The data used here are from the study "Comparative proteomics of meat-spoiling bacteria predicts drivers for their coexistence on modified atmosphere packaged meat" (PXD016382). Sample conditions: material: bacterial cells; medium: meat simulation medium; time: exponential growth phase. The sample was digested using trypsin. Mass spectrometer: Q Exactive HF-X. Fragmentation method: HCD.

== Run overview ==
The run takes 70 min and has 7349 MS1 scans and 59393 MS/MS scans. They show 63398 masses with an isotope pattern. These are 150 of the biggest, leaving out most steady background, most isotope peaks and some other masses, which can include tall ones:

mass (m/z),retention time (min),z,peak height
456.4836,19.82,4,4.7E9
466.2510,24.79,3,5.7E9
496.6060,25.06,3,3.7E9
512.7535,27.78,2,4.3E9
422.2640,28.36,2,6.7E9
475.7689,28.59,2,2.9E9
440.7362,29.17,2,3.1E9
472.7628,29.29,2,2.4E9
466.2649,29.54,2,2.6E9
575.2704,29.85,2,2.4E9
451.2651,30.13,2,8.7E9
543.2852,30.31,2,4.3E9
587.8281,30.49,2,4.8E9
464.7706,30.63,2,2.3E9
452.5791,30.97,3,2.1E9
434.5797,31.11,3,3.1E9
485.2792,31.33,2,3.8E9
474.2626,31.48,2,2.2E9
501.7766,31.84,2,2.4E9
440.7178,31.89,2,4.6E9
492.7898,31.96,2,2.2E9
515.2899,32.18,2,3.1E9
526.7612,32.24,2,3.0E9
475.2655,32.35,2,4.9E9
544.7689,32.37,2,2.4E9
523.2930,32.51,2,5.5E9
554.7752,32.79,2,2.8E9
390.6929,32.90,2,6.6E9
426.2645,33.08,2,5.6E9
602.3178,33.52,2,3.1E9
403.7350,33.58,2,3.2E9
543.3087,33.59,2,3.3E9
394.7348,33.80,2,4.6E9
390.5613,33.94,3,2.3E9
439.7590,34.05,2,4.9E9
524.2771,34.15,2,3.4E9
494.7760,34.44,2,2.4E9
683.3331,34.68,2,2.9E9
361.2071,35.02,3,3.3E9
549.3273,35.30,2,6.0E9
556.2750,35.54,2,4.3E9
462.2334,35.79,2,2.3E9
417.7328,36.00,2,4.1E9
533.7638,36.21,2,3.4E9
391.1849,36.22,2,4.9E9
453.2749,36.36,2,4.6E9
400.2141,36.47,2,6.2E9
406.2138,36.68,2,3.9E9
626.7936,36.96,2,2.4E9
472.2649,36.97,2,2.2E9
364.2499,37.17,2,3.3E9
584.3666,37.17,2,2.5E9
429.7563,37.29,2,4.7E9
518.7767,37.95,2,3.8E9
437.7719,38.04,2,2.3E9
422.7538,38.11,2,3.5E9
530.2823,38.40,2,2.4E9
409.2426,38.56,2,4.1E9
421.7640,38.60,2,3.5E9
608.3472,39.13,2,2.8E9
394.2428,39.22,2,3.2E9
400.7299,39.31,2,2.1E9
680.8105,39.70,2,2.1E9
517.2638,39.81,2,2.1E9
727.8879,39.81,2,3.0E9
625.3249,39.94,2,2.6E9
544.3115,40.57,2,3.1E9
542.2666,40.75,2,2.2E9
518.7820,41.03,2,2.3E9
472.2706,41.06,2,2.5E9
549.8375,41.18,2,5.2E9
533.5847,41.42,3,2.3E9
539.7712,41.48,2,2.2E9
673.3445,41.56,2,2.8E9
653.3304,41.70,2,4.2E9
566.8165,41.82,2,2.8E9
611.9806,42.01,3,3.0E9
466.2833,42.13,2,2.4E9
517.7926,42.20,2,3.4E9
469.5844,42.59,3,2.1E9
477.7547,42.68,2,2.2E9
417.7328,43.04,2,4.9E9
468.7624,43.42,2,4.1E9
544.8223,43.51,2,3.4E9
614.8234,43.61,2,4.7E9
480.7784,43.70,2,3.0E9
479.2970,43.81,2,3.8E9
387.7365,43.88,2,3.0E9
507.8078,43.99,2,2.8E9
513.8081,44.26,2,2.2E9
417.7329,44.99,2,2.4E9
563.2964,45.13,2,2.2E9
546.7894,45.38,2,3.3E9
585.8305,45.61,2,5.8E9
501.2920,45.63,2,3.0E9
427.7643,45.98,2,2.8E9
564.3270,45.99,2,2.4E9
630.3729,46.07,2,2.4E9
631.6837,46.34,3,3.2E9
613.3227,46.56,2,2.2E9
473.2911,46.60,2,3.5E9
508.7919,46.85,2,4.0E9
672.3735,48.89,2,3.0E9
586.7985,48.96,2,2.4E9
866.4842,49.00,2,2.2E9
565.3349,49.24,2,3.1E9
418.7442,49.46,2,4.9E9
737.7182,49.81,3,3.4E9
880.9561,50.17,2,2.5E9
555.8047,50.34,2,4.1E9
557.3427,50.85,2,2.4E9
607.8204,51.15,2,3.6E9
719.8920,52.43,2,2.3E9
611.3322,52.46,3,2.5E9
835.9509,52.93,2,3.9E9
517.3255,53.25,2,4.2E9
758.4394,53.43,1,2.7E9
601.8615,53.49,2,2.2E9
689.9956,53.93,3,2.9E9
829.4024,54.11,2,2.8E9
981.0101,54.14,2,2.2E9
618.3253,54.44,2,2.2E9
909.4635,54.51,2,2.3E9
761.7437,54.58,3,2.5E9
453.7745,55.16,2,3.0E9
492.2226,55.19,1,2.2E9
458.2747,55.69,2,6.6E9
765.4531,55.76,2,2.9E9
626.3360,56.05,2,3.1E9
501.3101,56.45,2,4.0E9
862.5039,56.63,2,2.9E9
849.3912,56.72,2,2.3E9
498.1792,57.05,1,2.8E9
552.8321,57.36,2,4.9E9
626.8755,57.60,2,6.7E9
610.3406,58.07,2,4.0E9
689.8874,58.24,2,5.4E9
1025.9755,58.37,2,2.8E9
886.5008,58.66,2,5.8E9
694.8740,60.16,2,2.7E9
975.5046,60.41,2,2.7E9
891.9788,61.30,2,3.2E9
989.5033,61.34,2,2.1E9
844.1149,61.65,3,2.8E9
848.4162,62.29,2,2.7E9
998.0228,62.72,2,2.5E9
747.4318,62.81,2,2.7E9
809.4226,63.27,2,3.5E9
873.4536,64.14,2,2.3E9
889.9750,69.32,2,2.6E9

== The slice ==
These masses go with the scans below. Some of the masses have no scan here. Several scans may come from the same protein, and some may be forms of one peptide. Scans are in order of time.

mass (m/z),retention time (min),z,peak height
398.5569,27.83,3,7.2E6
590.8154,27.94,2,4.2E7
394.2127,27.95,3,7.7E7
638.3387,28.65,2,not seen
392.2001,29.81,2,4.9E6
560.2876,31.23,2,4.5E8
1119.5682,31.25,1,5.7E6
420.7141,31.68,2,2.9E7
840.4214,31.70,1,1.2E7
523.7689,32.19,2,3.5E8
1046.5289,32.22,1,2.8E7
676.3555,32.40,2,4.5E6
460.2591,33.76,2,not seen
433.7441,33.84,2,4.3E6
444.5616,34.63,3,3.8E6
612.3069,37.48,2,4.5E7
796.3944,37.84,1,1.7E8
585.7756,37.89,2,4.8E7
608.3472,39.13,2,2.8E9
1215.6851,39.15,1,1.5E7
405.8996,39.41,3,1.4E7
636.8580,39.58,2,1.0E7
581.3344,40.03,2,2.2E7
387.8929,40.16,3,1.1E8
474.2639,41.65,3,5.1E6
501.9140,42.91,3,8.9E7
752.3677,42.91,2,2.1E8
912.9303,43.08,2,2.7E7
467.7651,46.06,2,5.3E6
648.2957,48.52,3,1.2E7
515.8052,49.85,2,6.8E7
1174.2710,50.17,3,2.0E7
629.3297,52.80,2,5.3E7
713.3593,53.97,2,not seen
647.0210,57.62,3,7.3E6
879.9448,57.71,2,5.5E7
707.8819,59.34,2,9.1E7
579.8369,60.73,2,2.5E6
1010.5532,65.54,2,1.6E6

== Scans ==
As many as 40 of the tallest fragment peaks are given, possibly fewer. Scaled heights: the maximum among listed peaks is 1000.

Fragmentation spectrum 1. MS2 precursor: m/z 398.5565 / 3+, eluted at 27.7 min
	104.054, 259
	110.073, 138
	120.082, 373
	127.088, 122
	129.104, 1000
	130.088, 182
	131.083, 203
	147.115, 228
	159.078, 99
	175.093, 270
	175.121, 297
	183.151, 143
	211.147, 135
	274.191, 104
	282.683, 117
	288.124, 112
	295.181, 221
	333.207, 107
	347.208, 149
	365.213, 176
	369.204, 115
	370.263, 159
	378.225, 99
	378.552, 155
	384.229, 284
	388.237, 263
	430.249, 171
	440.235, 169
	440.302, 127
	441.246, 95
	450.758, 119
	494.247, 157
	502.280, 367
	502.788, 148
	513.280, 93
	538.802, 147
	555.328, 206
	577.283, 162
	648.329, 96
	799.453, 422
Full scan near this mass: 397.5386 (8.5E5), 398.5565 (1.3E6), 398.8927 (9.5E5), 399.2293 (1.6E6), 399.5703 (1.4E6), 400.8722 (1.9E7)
Call: KTPIIM[+15.9949]M[+15.9949]TAR, 0.90
Protein: DNA-binding response regulator, OmpR family (Rec-wHTH domains) (C122C_0996, A0A9Q3SY94)
What each peak is:
y1: 175.12
Imm-M: 104.05
y4: 494.25
y3: 347.21

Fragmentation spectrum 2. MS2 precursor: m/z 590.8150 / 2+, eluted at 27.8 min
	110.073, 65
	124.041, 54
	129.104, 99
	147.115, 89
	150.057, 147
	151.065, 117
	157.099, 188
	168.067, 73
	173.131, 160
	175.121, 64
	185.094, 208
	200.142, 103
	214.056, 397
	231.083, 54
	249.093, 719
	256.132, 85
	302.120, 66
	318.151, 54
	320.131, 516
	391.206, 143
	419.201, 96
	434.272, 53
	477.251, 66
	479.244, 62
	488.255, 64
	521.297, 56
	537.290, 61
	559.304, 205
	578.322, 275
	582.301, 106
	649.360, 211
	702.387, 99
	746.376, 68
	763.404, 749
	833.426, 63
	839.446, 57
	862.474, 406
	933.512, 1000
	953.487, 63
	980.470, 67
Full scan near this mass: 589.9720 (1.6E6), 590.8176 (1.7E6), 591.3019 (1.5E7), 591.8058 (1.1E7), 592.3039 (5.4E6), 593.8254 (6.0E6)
Call: NINHITPTDR, 0.90; or VM[+15.9949]AVNAGSSSLK with an M+1 precursor, 0.05
Protein: Protein DltD (C122C_0444, A0ABP2B599)
What each peak is under the best match:
y3: 391.21
precursor-17^2: 582.30
a2: 200.14
y6: 702.39
y8^2: 477.25
Imm-H: 110.07
y1: 175.12
y4: 488.26
y8: 953.49
b4: 479.24
y7: 839.45
Looks chimeric with: TM[+15.9949]AVNAGSSSLK (2+), giving y1 147.12, b2 249.09, b3 320.13, b4 419.20, y5 521.30, y6 578.32, y7 649.36, y8 763.40, y9 862.47, y10 933.51

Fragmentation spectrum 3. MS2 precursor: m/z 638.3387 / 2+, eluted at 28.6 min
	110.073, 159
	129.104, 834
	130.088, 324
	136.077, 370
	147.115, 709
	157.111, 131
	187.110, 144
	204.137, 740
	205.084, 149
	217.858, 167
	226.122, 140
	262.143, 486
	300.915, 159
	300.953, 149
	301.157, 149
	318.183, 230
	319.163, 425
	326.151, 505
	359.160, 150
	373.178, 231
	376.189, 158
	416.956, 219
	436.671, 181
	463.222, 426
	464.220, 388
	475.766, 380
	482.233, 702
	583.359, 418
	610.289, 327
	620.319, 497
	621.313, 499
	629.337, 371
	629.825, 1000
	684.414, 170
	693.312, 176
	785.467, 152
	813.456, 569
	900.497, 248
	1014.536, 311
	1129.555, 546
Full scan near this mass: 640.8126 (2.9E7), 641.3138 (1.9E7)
Call: RIAIETESNDK, 0.99
Protein: DNA-binding response regulator, OmpR family (Rec-wHTH domains) (C122C_0996, A0A9Q3SY94)
What each peak is:
precursor-17^2: 629.83
y1-18: 129.10
y1: 147.12
b7: 813.46
b10: 1129.56
y2: 262.14
y4: 463.22
b5: 583.36
precursor-18^2: 629.34
y1-17: 130.09
b9: 1014.54
b8: 900.50
y6: 693.31
b6: 684.41
y3: 376.19
a7: 785.47
y3-17: 359.16

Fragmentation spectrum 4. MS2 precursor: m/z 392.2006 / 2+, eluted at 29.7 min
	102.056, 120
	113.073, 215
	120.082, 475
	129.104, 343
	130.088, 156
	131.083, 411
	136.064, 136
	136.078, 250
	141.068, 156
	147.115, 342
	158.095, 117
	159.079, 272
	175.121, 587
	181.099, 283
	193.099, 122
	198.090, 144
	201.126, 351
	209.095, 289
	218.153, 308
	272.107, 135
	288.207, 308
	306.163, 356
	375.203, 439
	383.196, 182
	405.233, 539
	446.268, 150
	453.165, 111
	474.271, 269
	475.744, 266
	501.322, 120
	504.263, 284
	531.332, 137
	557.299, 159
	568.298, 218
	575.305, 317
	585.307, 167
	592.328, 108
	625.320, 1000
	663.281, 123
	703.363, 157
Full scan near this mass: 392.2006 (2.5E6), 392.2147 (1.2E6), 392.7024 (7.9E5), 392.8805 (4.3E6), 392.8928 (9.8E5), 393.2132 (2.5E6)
Call: GTGYVMR, 0.99
Protein: DNA-binding response regulator, OmpR family (Rec-wHTH domains) (C122C_0996, A0A9Q3SY94)
What each peak is:
y5: 625.32
y1: 175.12
y3: 405.23
a2: 131.08
y2: 306.16
b2: 159.08
Imm-Y: 136.08
y4: 568.30
precursor-18^2: 383.20
b2-18: 141.07
b3-18: 198.09
y1-17: 158.10
Looks chimeric with: ARFEAQVAER (3+), giving y3 375.20, y4 474.27, b4 504.26, b5 575.31, b6 703.36

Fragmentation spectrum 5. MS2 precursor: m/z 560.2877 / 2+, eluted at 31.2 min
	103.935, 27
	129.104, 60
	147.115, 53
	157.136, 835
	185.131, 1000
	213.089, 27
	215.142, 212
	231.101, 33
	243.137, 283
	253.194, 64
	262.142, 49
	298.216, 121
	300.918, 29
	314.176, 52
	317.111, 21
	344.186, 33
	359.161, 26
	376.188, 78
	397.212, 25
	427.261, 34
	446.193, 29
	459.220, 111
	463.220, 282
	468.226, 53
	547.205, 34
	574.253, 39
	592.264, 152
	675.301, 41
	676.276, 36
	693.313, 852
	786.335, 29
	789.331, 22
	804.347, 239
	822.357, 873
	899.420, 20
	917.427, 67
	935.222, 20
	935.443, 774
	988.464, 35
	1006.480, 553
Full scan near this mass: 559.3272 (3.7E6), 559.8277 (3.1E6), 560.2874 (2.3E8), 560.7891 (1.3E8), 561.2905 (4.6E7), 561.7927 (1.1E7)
Against scan 3, the neutral mass is about 156.10 Da lighter. Recurring here: that scan's y1, y2, y3, y4 and y6. Moved by the same mass: that scan's b5 to 427.26 (b4 here).
Call: IAIETESNDK, 0.99
Protein: DNA-binding response regulator, OmpR family (Rec-wHTH domains) (C122C_0996, A0A9Q3SY94)
What each peak is:
b2: 185.13
y7: 822.36
y6: 693.31
a2: 157.14
y8: 935.44
y9: 1006.48
int. IE: 243.14
y4: 463.22
y7-18: 804.35
int. IE-28: 215.14
y5: 592.26
b3: 298.22
y8-18^2: 459.22
y3: 376.19
y8-18: 917.43
y1-18: 129.10
y1: 147.12
y8^2: 468.23
int. AIE: 314.18
y2: 262.14
y6-18: 675.30
y5-18: 574.25
y9-18: 988.46
b4: 427.26
int. ET: 231.10
int. IET: 344.19
y4-17: 446.19
int. ET-18: 213.09
y3-17: 359.16
int. SND: 317.11

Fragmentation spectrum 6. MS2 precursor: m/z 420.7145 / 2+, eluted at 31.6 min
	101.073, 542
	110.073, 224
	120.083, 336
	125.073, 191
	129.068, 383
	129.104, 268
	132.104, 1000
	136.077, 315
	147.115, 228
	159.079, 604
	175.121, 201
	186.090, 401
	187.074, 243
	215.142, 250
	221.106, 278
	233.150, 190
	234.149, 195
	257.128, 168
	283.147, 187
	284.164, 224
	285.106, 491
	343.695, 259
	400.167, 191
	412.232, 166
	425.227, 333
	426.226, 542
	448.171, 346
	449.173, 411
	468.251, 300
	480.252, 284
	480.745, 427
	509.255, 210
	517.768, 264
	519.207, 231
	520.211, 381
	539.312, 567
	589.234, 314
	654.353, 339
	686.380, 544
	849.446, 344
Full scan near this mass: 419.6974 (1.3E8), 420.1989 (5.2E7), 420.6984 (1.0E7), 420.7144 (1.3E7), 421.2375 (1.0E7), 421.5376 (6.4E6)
Call: DASVSFSK, 0.98
Protein: Protein DltD (C122C_0444, A0ABP2B599)
What each peak is:
a2: 159.08
y6: 654.35
Imm-F: 120.08
y4: 468.25
y1-18: 129.10
b2: 187.07
y1: 147.12
y5^2: 284.16
y2: 234.15

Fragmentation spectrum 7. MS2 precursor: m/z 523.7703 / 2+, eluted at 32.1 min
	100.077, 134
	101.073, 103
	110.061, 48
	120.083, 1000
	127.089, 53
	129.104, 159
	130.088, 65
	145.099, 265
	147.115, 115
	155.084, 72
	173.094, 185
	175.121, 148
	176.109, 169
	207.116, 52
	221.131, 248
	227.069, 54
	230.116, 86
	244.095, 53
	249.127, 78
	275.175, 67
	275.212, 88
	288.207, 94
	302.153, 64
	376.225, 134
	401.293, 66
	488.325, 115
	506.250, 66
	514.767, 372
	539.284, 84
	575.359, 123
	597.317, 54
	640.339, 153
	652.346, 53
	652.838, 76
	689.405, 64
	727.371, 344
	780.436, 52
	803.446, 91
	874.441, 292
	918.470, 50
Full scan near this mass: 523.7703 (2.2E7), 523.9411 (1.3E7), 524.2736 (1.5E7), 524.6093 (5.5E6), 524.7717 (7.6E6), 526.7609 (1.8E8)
Call: QDNNSSLLR, 0.99
Protein: Protein DltD (C122C_0444, A0ABP2B599)
What each peak is:
precursor-18^2: 514.77
y1: 175.12
y5: 575.36
y4: 488.33
a1: 101.07
y2: 288.21
y7: 803.45
y3: 401.29
y6: 689.41
b2-17: 227.07
b2: 244.10
y8: 918.47

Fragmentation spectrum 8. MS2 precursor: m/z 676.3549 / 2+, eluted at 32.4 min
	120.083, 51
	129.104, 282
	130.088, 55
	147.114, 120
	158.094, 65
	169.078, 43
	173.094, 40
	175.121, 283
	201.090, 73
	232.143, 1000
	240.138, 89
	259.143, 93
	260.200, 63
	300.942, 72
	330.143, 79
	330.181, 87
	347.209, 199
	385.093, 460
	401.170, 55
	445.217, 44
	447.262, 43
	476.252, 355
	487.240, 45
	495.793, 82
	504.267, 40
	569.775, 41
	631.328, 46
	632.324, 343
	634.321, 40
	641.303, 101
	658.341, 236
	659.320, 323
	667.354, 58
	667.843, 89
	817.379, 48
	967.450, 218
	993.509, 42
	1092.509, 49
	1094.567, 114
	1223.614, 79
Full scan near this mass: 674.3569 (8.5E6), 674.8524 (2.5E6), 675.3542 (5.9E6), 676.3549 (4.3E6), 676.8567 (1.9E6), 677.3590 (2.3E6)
Call: KETTNNEFQIK, 0.99
Protein: Protein DltD (C122C_0444, A0ABP2B599)
What each peak is:
y1-18: 129.10
y1: 147.11
y9: 1094.57
precursor-17^2: 667.84
b2-18: 240.14
y10: 1223.61
y2: 260.20
precursor-18^2: 667.35
y1-17: 130.09
Imm-F: 120.08
b9: 1092.51
b7: 817.38
y8: 993.51

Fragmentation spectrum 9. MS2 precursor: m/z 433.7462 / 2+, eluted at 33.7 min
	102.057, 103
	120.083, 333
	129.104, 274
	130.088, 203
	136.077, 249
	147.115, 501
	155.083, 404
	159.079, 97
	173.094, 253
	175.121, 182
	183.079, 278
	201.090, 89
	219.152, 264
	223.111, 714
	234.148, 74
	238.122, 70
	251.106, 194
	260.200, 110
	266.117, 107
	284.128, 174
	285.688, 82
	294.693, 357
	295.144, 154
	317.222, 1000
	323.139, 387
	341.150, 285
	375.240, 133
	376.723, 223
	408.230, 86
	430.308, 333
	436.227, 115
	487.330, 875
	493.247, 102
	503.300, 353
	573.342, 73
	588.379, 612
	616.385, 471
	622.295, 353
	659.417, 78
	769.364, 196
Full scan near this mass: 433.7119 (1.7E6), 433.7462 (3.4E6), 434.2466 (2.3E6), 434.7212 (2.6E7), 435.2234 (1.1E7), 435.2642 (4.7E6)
Call: SYIQTVR, 0.95
Protein: DNA-binding response regulator, OmpR family (Rec-wHTH domains) (C122C_0996, A0A9Q3SY94)
What each peak is:
a2: 223.11
y5: 616.39
y4: 503.30
Imm-Y: 136.08
b2: 251.11
y1: 175.12
y3: 375.24

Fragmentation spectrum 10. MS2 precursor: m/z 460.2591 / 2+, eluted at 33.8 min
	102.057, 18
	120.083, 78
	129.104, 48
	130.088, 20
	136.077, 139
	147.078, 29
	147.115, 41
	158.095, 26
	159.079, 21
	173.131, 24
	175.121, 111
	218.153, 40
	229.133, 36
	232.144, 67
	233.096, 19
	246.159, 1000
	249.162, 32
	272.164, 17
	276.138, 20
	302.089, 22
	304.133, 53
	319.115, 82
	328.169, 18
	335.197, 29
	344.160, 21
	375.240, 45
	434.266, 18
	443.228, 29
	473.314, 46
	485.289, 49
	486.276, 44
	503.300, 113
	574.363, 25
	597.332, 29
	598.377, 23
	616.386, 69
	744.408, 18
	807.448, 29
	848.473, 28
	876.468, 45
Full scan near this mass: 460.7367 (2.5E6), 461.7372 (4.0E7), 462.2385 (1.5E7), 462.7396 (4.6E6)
Compared with scan 9, the neutral mass is about 53.03 Da heavier. The peaks in common include scan 9's y1, y3, y4 and y5. Shifted by that mass: scan 9's b2 to 304.13 (b3 here).
Call: AS[-18.0106]YIQTVR, 0.75
Protein: DNA-binding response regulator, OmpR family (Rec-wHTH domains) (C122C_0996, A0A9Q3SY94), if the peptide is right
What each peak is:
Imm-Y: 136.08
y4: 503.30
y1: 175.12
y5: 616.39
b3: 304.13
y4-18: 485.29
y3: 375.24
y4-17: 486.28
y7: 848.47
y1-17: 158.10
y5-18: 598.38
a3: 276.14

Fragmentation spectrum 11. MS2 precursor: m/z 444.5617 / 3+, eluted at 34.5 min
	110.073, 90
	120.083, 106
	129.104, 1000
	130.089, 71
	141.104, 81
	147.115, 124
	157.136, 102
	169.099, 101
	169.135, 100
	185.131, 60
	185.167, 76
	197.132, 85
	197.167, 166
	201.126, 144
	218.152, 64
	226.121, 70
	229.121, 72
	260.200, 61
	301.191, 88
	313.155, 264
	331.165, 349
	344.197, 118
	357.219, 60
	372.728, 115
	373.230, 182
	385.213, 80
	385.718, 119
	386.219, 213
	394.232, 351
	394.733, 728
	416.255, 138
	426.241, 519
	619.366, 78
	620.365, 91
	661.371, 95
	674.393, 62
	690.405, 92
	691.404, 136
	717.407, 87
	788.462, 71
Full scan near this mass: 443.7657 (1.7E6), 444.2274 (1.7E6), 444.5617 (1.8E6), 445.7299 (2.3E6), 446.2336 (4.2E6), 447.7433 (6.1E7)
Call: LDTM[+15.9949]HPSMLAAK with an M+1 precursor, 0.45; or LDTMHPSM[+15.9949]LAAK with an M+1 precursor, 0.10
Protein: Protein DltD (C122C_0444, A0ABP2B599), if the peptide is right
What each peak is under the best match:
y1-18: 129.10
a2: 201.13
y1: 147.12
Imm-H: 110.07
y7: 717.41
b2: 229.12
y1-17: 130.09
y2: 218.15

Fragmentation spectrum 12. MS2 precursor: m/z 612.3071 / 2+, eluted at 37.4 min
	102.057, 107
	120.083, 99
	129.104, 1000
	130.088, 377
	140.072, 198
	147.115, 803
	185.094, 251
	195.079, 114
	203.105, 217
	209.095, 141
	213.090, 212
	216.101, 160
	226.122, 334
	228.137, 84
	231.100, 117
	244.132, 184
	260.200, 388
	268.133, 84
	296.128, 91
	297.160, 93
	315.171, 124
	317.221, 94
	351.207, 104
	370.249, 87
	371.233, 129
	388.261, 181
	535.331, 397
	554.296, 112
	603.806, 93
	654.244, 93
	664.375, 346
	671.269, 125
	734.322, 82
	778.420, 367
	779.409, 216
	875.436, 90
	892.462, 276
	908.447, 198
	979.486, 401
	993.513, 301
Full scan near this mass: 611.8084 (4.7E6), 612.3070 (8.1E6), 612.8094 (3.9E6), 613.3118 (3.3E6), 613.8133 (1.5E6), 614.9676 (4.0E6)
Compared with scan 8, this peptide measures about 128.10 Da lighter. Shared peaks include that scan's y1, y2 and y8.
Call: ETTNNEFQIK, 0.99
Protein: Protein DltD (C122C_0444, A0ABP2B599)
What each peak is:
y1-18: 129.10
y1: 147.12
y4: 535.33
y2: 260.20
y1-17: 130.09
y6: 778.42
y5: 664.38
y8: 993.51
y7: 892.46
a2: 203.11
b2-18: 213.09
y3: 388.26
int. TN: 216.10
y3-17: 371.23
b6-18: 671.27
b2: 231.10
a1: 102.06
Imm-F: 120.08
y7-17: 875.44
y3-18: 370.25
Looks chimeric with: DKAEDAFEAVK (2+), giving b2 244.13, b3 315.17, y3 317.22, y7 779.41, y8 908.45, y9 979.49

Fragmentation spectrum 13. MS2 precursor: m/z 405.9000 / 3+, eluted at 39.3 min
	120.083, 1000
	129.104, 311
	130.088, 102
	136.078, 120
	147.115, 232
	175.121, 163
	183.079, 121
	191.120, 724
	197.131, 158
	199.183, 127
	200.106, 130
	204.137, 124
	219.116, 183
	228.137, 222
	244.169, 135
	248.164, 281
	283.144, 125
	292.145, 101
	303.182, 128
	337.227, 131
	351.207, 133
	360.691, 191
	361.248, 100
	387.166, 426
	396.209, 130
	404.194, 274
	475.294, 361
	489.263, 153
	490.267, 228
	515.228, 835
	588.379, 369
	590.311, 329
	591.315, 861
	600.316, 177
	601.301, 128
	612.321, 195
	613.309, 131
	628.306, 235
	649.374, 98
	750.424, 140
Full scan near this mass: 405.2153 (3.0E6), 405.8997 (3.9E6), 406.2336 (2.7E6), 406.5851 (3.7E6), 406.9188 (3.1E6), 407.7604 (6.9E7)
Call: RDDQIINLTK, 0.99
Protein: DNA-binding response regulator, OmpR family (Rec-wHTH domains) (C122C_0996, A0A9Q3SY94)
What each peak is:
b4: 515.23
b3: 387.17
y5: 588.38
y4: 475.29
y1-18: 129.10
y2: 248.16
y1: 147.12
y1-17: 130.09
y3: 361.25

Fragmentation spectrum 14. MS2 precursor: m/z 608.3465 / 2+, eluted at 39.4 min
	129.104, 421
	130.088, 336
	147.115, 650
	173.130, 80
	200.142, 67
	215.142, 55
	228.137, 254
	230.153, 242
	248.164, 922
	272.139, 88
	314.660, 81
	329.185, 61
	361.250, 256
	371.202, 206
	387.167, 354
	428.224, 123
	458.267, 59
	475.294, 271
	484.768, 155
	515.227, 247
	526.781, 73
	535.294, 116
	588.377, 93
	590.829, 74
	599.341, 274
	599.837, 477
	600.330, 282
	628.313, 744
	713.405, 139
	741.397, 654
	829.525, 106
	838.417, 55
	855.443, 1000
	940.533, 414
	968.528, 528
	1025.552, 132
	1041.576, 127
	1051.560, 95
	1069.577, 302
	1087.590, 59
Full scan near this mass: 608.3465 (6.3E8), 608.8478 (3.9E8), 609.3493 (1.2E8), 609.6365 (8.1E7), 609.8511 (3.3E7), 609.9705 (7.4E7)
Same neutral mass as scan 13, in a different charge state and at about the same time. Shared peaks include scan 13's b3, b4, y1, y2, y3, y4 and y5.
Call: RDDQIINLTK, 0.99
Protein: DNA-binding response regulator, OmpR family (Rec-wHTH domains) (C122C_0996, A0A9Q3SY94)
What each peak is:
b7: 855.44
y2: 248.16
b5: 628.31
b6: 741.40
y1: 147.12
b8: 968.53
precursor-17^2: 599.84
y1-18: 129.10
a8: 940.53
b3: 387.17
y1-17: 130.09
b9: 1069.58
precursor-18^2: 599.34
y4: 475.29
y3: 361.25
int. IN: 228.14
b4: 515.23
y2-18: 230.15
b6^2: 371.20
b8^2: 484.77
a6: 713.41
y9-18: 1041.58
b7^2: 428.22
b9^2: 535.29
y7: 829.53
b9-18: 1051.56
y5: 588.38
b2: 272.14
b5^2: 314.66
b9-17^2: 526.78
int. IN-28: 200.14
int. NLT: 329.19
y4-17: 458.27
b7-17: 838.42
int. LT: 215.14

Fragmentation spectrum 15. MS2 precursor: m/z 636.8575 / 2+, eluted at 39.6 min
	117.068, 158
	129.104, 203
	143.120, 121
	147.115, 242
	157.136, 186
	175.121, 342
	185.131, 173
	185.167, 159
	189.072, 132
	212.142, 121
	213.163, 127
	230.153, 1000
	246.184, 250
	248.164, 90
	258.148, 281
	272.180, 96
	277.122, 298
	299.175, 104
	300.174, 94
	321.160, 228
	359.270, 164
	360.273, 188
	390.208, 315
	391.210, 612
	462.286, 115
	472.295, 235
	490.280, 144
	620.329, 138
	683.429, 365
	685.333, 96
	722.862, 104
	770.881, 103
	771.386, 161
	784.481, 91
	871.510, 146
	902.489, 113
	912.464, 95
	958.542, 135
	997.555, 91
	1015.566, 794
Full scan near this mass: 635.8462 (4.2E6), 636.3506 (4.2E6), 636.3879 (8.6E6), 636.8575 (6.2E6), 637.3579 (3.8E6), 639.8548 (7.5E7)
Call: [+57.0215]-RDDQIINLTK, 0.20; or RD[+57.0215]DQIINLTK, 0.10; or RDD[+57.0215]QIINLTK, 0.10
Protein: DNA-binding response regulator, OmpR family (Rec-wHTH domains) (C122C_0996, A0A9Q3SY94), if the peptide is right
What each peak is under the best match:
y2-18: 230.15
y1: 147.12
b5: 685.33
b7: 912.46
y2: 248.16

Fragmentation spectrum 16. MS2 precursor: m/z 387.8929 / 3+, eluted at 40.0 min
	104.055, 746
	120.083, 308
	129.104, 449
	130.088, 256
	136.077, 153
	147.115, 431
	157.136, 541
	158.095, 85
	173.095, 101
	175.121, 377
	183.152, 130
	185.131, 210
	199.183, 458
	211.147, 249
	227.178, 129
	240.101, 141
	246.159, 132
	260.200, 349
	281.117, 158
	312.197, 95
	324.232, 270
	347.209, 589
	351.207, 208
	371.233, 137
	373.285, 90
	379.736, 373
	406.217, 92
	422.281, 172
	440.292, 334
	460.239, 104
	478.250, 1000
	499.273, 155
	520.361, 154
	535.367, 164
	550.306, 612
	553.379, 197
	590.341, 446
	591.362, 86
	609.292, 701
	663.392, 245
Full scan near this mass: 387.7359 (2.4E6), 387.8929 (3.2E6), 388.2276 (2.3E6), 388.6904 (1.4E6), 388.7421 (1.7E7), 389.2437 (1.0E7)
Call: KTPIIMMTAR, 0.99
Protein: DNA-binding response regulator, OmpR family (Rec-wHTH domains) (C122C_0996, A0A9Q3SY94)
What each peak is:
y4: 478.25
Imm-M: 104.06
y5: 609.29
y3: 347.21
y1: 175.12
b4: 440.29
int. PII: 324.23
b5: 553.38
b4-18: 422.28
b5-18: 535.37
y2: 246.16
y4-18: 460.24
int. TPI: 312.20
y1-17: 158.10

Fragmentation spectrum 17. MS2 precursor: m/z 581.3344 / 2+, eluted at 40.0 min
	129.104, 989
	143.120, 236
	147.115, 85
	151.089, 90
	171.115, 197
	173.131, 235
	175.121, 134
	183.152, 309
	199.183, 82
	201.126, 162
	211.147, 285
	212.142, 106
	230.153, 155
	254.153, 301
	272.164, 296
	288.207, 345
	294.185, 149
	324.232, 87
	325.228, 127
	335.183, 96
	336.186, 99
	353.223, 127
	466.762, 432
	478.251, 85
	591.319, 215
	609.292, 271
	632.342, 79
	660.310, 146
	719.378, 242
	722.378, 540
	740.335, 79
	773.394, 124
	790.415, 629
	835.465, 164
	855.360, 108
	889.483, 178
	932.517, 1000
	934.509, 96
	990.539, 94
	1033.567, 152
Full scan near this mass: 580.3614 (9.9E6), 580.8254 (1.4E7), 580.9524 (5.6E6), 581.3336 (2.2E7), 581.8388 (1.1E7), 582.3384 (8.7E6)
The same neutral mass as scan 16, at another charge and at about the same time. Shared peaks include that scan's y1, y4 and y5.
Call: KTPIIMMTAR, 0.99
Protein: DNA-binding response regulator, OmpR family (Rec-wHTH domains) (C122C_0996, A0A9Q3SY94)
What each peak is:
y8: 932.52
y6: 722.38
y8^2: 466.76
y5: 609.29
y7: 835.47
b2: 230.15
y9: 1033.57
y1: 175.12
b2-18: 212.14
int. PII: 324.23
y4: 478.25
Looks chimeric with: GLTVAQSTDLR (2+), giving b2 171.12, b3 272.16, y2 288.21, y5 591.32, y6 719.38, y7 790.42, y8 889.48, y9 990.54

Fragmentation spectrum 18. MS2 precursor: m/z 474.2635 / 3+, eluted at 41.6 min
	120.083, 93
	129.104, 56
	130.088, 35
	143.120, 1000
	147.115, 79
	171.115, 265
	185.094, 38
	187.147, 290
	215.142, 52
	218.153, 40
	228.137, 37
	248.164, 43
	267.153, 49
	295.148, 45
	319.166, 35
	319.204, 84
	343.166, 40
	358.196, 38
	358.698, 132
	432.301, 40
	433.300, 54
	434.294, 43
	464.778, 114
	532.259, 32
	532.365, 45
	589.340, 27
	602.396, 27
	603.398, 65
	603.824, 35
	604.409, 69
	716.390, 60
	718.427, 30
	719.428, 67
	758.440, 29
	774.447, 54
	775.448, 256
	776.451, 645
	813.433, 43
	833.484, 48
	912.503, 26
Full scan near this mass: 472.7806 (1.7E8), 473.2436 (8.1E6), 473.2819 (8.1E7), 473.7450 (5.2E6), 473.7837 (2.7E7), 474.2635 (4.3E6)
Call: TIFFVSHSAGQVK, 0.90
Protein: ABC transporter ATP-binding protein (KII88_01450, A0AB35FXG7)
What each peak is:
a2: 187.15
Imm-F: 120.08
y1: 147.12
y1-18: 129.10
b2: 215.14
y8: 813.43
y1-17: 130.09
y11^2: 603.82
y6: 589.34
y9: 912.50
Looks chimeric with: GLGDAVLTAK (2+), giving b2 171.12, y2 218.15, b3 228.14, y3 319.20, b4 343.17, y6 602.40, y8 774.45

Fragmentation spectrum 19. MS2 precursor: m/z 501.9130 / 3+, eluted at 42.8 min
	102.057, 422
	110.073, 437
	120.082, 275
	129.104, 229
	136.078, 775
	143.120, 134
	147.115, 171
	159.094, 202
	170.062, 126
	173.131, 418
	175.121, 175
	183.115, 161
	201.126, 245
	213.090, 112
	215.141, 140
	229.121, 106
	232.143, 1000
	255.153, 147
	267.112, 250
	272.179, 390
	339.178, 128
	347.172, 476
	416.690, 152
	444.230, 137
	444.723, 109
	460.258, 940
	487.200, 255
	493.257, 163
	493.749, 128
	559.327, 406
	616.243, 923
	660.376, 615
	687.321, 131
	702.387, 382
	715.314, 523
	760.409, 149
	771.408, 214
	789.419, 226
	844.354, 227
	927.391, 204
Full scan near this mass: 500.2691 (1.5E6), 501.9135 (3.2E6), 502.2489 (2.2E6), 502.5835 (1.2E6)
Call: HEGYEVETVLDGR, 0.99
Protein: DNA-binding response regulator, OmpR family (Rec-wHTH domains) (C122C_0996, A0A9Q3SY94)
What each peak is:
y2: 232.14
y4: 460.26
b5: 616.24
Imm-Y: 136.08
y6: 660.38
b6: 715.31
y3: 347.17
Imm-H: 110.07
Imm-E: 102.06
int. TV-28: 173.13
y5: 559.33
b4: 487.20
b2: 267.11
int. TV: 201.13
b7: 844.35
y7: 789.42
y7-18: 771.41
b8-18: 927.39
y1: 175.12
int. TV-18: 183.12
a6: 687.32
int. EV: 229.12

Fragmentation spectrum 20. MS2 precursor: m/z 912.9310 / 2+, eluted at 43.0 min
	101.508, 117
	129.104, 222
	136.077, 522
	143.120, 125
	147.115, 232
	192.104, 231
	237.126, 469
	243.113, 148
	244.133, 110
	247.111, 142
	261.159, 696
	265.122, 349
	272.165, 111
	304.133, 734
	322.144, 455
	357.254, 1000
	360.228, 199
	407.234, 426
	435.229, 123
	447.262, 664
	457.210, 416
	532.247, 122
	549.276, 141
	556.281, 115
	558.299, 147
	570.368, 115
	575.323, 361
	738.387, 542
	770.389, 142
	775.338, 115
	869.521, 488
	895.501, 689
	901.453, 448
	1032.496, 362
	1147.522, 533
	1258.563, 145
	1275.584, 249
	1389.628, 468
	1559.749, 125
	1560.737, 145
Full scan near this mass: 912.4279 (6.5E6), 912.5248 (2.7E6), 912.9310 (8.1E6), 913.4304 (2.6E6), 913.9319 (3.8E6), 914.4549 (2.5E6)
Call: YTGLNQDMYYQSVNK with an M+1 precursor, 0.99
Protein: Protein DltD (C122C_0444, A0ABP2B599)
What each peak is:
b3-18: 304.13
y2: 261.16
y4: 447.26
y6: 738.39
y9: 1147.52
Imm-Y: 136.08
a2: 237.13
y11: 1389.63
b3: 322.14
y7: 901.45
a4: 407.23
y8: 1032.50
y5: 575.32
b2: 265.12
y10: 1275.58
y1: 147.12
y1-18: 129.10
y3: 360.23
int. NQ: 243.11
y5-17: 558.30
y10-17: 1258.56
b2-18: 247.11
b5: 549.28
y13: 1559.75
b4: 435.23
b5-17: 532.25
b7-17: 775.34
int. TGL: 272.17
y2-17: 244.13

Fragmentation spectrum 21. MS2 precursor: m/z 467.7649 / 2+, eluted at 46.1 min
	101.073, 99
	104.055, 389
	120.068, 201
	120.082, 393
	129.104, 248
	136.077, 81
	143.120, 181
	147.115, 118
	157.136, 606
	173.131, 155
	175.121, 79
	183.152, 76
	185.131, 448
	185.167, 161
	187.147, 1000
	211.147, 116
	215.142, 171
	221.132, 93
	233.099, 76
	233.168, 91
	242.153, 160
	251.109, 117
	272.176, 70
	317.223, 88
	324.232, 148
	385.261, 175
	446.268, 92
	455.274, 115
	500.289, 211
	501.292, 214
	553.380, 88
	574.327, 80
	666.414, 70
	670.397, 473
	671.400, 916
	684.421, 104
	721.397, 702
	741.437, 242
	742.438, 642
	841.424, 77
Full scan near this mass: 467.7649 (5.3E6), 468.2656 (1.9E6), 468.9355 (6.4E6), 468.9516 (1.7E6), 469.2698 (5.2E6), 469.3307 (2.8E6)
Call: KTPIIMMT, 0.40
Protein: DNA-binding response regulator, OmpR family (Rec-wHTH domains) (C122C_0996, A0A9Q3SY94), if the peptide is right
What each peak is:
Imm-M: 104.06
y1: 120.07
y2: 251.11
b6: 684.42
b5: 553.38
y2-18: 233.10
b6-18: 666.41

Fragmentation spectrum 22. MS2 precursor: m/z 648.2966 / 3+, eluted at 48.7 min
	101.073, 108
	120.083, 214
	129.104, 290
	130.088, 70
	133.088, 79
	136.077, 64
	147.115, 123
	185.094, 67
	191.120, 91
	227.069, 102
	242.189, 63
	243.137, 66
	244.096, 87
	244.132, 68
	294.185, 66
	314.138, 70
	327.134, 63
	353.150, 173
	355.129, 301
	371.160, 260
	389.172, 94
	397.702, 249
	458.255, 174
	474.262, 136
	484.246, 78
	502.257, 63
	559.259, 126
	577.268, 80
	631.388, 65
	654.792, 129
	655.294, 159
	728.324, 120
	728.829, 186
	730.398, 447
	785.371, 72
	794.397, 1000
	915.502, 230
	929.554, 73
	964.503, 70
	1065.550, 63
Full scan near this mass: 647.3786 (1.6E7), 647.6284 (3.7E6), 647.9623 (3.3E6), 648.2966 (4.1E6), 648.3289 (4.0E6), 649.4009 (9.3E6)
Call: EDQLFSNFSHSSNWDK with an M+2 precursor, 0.60
Protein: Protein DltD (C122C_0444, A0ABP2B599), if the peptide is right
What each peak is:
b3-18: 355.13
Imm-F: 120.08
y12^2 13C: 728.83
y11^2 13C: 655.29
y11^2: 654.79
y1: 147.12
y12^2: 728.32
b2-18: 227.07
y1-17: 130.09
y2-18: 244.13

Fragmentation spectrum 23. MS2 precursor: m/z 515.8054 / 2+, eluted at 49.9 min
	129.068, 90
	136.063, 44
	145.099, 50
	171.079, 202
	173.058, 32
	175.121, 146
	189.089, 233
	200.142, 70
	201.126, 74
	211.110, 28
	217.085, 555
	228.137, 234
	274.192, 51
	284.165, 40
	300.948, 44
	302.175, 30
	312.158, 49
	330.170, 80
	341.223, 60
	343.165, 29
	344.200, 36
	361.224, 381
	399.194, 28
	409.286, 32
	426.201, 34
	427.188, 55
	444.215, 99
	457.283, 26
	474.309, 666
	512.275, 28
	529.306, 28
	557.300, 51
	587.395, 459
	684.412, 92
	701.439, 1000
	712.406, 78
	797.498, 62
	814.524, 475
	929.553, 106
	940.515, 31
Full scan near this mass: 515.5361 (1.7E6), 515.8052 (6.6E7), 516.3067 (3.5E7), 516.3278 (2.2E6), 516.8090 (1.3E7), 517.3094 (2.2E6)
Call: TDINLLSVR, 0.99
Protein: Protein DltD (C122C_0444, A0ABP2B599)
What each peak is:
y6: 701.44
y4: 474.31
b2: 217.09
y7: 814.52
y5: 587.40
y3: 361.22
int. IN: 228.14
a2: 189.09
y1: 175.12
y8: 929.55
b4: 444.22
y6-17: 684.41
b3: 330.17
int. LS: 201.13
int. IN-28: 200.14
y7-17: 797.50
int. INL: 341.22
b4-17: 427.19
b5: 557.30
y2: 274.19
b3-18: 312.16
y3-17: 344.20
b4-18: 426.20
a3: 302.18
int. DIN: 343.17
a5: 529.31
y4-17: 457.28

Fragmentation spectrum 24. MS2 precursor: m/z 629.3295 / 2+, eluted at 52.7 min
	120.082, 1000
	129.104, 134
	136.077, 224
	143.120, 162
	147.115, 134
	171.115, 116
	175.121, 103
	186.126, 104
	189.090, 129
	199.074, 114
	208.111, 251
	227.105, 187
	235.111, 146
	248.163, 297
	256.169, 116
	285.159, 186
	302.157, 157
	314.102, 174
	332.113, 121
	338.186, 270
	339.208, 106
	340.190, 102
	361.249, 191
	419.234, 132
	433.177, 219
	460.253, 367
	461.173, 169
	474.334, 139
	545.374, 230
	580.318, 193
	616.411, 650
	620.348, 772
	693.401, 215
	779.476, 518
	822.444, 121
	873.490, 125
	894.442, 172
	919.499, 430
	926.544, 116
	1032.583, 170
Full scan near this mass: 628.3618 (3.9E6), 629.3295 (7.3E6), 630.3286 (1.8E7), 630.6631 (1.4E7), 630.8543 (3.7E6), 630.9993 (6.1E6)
Call: ESDFYAALITK, 0.99
Protein: Protein DltD (C122C_0444, A0ABP2B599)
What each peak is:
Imm-F: 120.08
y6: 616.41
y7: 779.48
y2: 248.16
y5: 545.37
Imm-Y: 136.08
y3: 361.25
b3-18: 314.10
b4-18: 461.17
int. YA: 235.11
y4: 474.33
y1-18: 129.10
y1: 147.12
int. YAAL: 419.23
a2: 189.09
b3: 332.11
int. AAL: 256.17
y8: 926.54
b2-18: 199.07
Looks chimeric with: QPLPEILEYR (2+), giving y1 175.12, y2 338.19, b3 339.21, y4 580.32, y5 693.40, y6 822.44, y7 919.50, y8 1032.58

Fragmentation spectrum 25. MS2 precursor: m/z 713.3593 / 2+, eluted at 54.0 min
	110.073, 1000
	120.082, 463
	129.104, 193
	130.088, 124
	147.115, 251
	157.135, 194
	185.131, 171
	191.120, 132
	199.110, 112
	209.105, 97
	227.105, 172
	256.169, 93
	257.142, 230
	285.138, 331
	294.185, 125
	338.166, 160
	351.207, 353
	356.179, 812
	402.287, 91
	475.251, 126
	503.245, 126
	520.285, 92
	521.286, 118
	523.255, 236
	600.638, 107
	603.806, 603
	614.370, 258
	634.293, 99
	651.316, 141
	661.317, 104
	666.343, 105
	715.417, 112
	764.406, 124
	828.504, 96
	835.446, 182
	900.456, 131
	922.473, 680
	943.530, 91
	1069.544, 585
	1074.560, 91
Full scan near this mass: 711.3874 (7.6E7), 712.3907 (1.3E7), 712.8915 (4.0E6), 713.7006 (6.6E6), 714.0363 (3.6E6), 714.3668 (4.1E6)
Call: YLDPTAINFGGEK with an M+1 precursor, 0.70
Protein: Phage major capsid protein (MX635_12080, A0AAW8RHK5, Carnobacterium divergens), if the peptide is right
What each peak is:
Imm-F: 120.08
y1: 147.12
y1-18: 129.10
y8: 835.45
y6: 651.32
y1-17: 130.09
y7: 764.41
b6: 661.32
y6-17: 634.29

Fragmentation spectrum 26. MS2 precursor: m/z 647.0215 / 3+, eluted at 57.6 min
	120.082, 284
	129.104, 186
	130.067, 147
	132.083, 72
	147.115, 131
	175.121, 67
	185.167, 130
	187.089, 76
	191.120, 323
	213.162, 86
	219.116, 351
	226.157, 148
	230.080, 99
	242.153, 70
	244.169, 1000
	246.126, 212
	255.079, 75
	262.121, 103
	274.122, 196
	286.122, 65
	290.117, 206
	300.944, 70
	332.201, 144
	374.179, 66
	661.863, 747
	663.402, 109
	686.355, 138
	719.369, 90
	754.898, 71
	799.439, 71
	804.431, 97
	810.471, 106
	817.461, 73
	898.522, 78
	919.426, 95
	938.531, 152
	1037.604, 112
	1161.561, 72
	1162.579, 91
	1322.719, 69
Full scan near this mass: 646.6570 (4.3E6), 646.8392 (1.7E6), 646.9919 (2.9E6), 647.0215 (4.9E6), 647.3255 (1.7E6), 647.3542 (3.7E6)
Call: unknown

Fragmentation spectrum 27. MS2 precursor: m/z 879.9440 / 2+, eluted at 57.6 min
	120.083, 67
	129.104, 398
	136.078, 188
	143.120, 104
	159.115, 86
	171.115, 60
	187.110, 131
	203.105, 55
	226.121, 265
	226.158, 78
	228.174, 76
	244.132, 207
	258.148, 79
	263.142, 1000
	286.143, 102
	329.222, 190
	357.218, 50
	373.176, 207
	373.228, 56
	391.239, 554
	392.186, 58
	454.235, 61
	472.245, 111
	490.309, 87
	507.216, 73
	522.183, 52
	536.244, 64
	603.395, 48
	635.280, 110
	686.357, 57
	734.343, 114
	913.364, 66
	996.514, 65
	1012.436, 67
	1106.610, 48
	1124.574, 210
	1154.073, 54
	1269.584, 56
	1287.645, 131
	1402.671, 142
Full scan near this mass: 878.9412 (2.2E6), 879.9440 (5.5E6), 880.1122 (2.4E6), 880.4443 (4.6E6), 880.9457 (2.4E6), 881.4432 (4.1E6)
Call: VSGLDYGADDYLVKPF, 0.99
Protein: DNA-binding response regulator, OmpR family (Rec-wHTH domains) (C122C_0996, A0A9Q3SY94)
What each peak is:
y2: 263.14
y3: 391.24
b3-18: 226.12
y10: 1124.57
int. SGLD: 373.18
b3: 244.13
a4: 329.22
Imm-Y: 136.08
y12: 1402.67
y11: 1287.65
b2: 187.11
b5: 472.25
int. GL-28: 143.12
int. GLD: 286.14
y4: 490.31
a2: 159.12
int. SGL: 258.15
int. KP: 226.16
int. VK: 228.17
int. DDYL: 507.22
Imm-F: 120.08
y8: 996.51
b5-18: 454.24
int. GL: 171.12
int. LDY: 392.19
b12: 1269.58
y3-18: 373.23
b4: 357.22
y5: 603.40

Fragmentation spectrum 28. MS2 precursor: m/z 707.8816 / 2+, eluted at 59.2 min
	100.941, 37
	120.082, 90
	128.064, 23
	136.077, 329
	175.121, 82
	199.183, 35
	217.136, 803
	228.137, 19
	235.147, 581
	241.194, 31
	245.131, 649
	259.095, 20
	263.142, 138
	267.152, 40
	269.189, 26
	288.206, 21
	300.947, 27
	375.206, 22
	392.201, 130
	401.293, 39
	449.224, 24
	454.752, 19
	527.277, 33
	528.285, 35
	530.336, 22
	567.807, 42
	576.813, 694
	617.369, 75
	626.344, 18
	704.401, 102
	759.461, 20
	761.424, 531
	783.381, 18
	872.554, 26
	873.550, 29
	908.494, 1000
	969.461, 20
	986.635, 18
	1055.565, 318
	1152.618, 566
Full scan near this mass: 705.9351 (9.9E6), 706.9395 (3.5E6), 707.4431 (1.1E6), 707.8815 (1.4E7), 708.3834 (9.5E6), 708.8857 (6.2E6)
Call: YVPFFGSSELLR, 0.99
Protein: Protein DltD (C122C_0444, A0ABP2B599)
What each peak is:
y8: 908.49
y10^2: 576.81
b2-18: 245.13
a2: 235.15
y10: 1152.62
y7: 761.42
Imm-Y: 136.08
y9: 1055.57
b2: 263.14
int. PFF: 392.20
y6: 704.40
Imm-F: 120.08
y1: 175.12
y5: 617.37
y10-18^2: 567.81
y3: 401.29
y9^2: 528.29
int. PFFG: 449.22
y4: 530.34
y2: 288.21
y8^2: 454.75
y11^2: 626.34

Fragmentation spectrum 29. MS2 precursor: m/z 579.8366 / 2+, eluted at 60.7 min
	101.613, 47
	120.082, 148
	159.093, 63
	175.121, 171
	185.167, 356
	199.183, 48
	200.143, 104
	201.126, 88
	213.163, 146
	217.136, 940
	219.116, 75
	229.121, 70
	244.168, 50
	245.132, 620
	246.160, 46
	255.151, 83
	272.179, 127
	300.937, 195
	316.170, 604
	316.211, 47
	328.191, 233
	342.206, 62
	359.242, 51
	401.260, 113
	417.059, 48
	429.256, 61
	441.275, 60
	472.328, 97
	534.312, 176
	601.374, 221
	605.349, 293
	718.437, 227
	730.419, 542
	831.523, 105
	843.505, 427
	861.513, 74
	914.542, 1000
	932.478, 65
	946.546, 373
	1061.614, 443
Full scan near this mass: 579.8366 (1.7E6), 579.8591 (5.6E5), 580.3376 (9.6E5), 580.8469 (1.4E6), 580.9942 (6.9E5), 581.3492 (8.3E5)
Call: PFAIEELLAR, 0.99
Protein: DNA-binding response regulator, OmpR family (Rec-wHTH domains) (C122C_0996, A0A9Q3SY94)
What each peak is:
y8: 914.54
a2: 217.14
b2: 245.13
b3: 316.17
y6: 730.42
y9: 1061.61
y7: 843.51
y5: 601.37
y1: 175.12
Imm-F: 120.08
a4: 401.26
y4: 472.33
int. FA: 219.12
b4: 429.26
y3: 359.24
y2: 246.16

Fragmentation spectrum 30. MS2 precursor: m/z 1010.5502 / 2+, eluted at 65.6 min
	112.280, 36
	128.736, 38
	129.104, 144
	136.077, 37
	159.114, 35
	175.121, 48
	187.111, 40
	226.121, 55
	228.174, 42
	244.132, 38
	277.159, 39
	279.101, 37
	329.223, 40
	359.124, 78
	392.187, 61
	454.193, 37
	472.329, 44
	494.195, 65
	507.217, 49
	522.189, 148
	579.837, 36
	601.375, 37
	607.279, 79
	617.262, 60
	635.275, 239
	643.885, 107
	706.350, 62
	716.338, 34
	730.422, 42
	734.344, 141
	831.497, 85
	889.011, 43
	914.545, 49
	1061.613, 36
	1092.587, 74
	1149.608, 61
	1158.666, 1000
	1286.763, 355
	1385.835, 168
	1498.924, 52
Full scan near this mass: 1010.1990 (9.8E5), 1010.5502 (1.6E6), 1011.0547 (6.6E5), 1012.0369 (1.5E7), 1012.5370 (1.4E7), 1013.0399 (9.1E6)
Compared with scan 29, the neutral mass is about 861.43 Da heavier. The peaks in common include that scan's y1, y4, y5, y6, y8 and y9.
Call: GADDYLVKPFAIEELLAR, 0.80; or GADDYIVKPFAIEELLAR, 0.20
Protein: DNA-binding response regulator, OmpR family (Rec-wHTH domains) (C122C_0996, A0A9Q3SY94)
What each peak is under the best match:
y10: 1158.67
y11: 1286.76
b6: 635.28
y12: 1385.84
b5: 522.19
b7: 734.34
y11^2: 643.89
y14^2: 831.50
a6: 607.28
b4: 359.12
a5: 494.20
a7: 706.35
int. DYL: 392.19
b6-18: 617.26
y13: 1498.92
y8: 914.55
int. DDYL: 507.22
y1: 175.12
y4: 472.33
y15^2: 889.01
y6: 730.42
int. VK: 228.17
int. YL: 277.16
Imm-Y: 136.08
y5: 601.38
int. DY: 279.10
y10^2: 579.84
y9: 1061.61
b7-18: 716.34

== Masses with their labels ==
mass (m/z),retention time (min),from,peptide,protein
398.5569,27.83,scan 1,KTPIIM[+15.9949]M[+15.9949]TAR,"DNA-binding response regulator, OmpR family (Rec-wHTH domains) (A0A9Q3SY94)"
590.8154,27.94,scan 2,NINHITPTDR,Protein DltD (A0ABP2B599)
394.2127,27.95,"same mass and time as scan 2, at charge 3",NINHITPTDR,Protein DltD (A0ABP2B599)
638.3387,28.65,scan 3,RIAIETESNDK,"DNA-binding response regulator, OmpR family (Rec-wHTH domains) (A0A9Q3SY94)"
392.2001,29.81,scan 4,GTGYVMR,"DNA-binding response regulator, OmpR family (Rec-wHTH domains) (A0A9Q3SY94)"
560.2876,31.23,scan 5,IAIETESNDK,"DNA-binding response regulator, OmpR family (Rec-wHTH domains) (A0A9Q3SY94)"
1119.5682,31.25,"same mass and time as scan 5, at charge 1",IAIETESNDK,"DNA-binding response regulator, OmpR family (Rec-wHTH domains) (A0A9Q3SY94)"
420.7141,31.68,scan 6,DASVSFSK,Protein DltD (A0ABP2B599)
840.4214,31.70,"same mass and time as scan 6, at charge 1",DASVSFSK,Protein DltD (A0ABP2B599)
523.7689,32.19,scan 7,QDNNSSLLR,Protein DltD (A0ABP2B599)
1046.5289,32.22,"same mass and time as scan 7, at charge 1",QDNNSSLLR,Protein DltD (A0ABP2B599)
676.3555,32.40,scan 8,KETTNNEFQIK,Protein DltD (A0ABP2B599)
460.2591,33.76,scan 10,AS[-18.0106]YIQTVR (uncertain),"DNA-binding response regulator, OmpR family (Rec-wHTH domains) (A0A9Q3SY94), if the peptide is right"
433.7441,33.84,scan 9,SYIQTVR,"DNA-binding response regulator, OmpR family (Rec-wHTH domains) (A0A9Q3SY94)"
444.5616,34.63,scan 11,LDTM[+15.9949]HPSMLAAK with an M+1 precursor (only a guess),"Protein DltD (A0ABP2B599), if the peptide is right"
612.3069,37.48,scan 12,ETTNNEFQIK,Protein DltD (A0ABP2B599)
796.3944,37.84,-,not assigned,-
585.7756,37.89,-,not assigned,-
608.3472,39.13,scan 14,RDDQIINLTK,"DNA-binding response regulator, OmpR family (Rec-wHTH domains) (A0A9Q3SY94)"
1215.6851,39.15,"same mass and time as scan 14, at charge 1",RDDQIINLTK,"DNA-binding response regulator, OmpR family (Rec-wHTH domains) (A0A9Q3SY94)"
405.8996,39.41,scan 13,RDDQIINLTK,"DNA-binding response regulator, OmpR family (Rec-wHTH domains) (A0A9Q3SY94)"
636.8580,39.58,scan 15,[+57.0215]-RDDQIINLTK (only a guess),"DNA-binding response regulator, OmpR family (Rec-wHTH domains) (A0A9Q3SY94), if the peptide is right"
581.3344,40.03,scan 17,KTPIIMMTAR,"DNA-binding response regulator, OmpR family (Rec-wHTH domains) (A0A9Q3SY94)"
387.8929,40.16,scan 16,KTPIIMMTAR,"DNA-binding response regulator, OmpR family (Rec-wHTH domains) (A0A9Q3SY94)"
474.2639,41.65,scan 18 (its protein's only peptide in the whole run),TIFFVSHSAGQVK,ABC transporter ATP-binding protein (A0AB35FXG7) (rests on one peptide)
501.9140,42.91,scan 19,HEGYEVETVLDGR,"DNA-binding response regulator, OmpR family (Rec-wHTH domains) (A0A9Q3SY94)"
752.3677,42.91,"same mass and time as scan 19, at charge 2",HEGYEVETVLDGR,"DNA-binding response regulator, OmpR family (Rec-wHTH domains) (A0A9Q3SY94)"
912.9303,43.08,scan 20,YTGLNQDMYYQSVNK with an M+1 precursor,Protein DltD (A0ABP2B599)
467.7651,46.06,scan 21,KTPIIMMT (only a guess),"DNA-binding response regulator, OmpR family (Rec-wHTH domains) (A0A9Q3SY94), if the peptide is right"
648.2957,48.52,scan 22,EDQLFSNFSHSSNWDK with an M+2 precursor (uncertain),"Protein DltD (A0ABP2B599), if the peptide is right"
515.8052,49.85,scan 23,TDINLLSVR,Protein DltD (A0ABP2B599)
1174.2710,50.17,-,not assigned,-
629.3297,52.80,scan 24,ESDFYAALITK,Protein DltD (A0ABP2B599)
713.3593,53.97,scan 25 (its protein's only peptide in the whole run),YLDPTAINFGGEK with an M+1 precursor (uncertain),"Phage major capsid protein (A0AAW8RHK5), if the peptide is right (rests on one peptide)"
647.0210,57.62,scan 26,not assigned,-
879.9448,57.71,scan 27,VSGLDYGADDYLVKPF,"DNA-binding response regulator, OmpR family (Rec-wHTH domains) (A0A9Q3SY94)"
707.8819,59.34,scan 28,YVPFFGSSELLR,Protein DltD (A0ABP2B599)
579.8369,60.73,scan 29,PFAIEELLAR,"DNA-binding response regulator, OmpR family (Rec-wHTH domains) (A0A9Q3SY94)"
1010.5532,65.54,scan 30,GADDYLVKPFAIEELLAR (I or L uncertain),"DNA-binding response regulator, OmpR family (Rec-wHTH domains) (A0A9Q3SY94)"

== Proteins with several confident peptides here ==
- Scans 1, 3, 4, 5, 9, 13, 14, 16, 17, 19, 27, 29 and 30: 10 peptides of DNA-binding response regulator, OmpR family (Rec-wHTH domains) (C122C_0996, A0A9Q3SY94). These scans cover residues 23-35, 72-81, 88-111, 118-128, 149-158 and 215-228 of its 229 residues. Scans 10, 15 and 21 may belong here too.
- Scans 2, 6, 7, 8, 12, 20, 23, 24 and 28: 9 peptides of Protein DltD (C122C_0444, A0ABP2B599). These scans cover residues 40-47, 67-78, 159-168, 182-192, 202-210, 244-252, 260-270 and 331-345 of its 427 residues. Scans 11 and 22 may belong here too.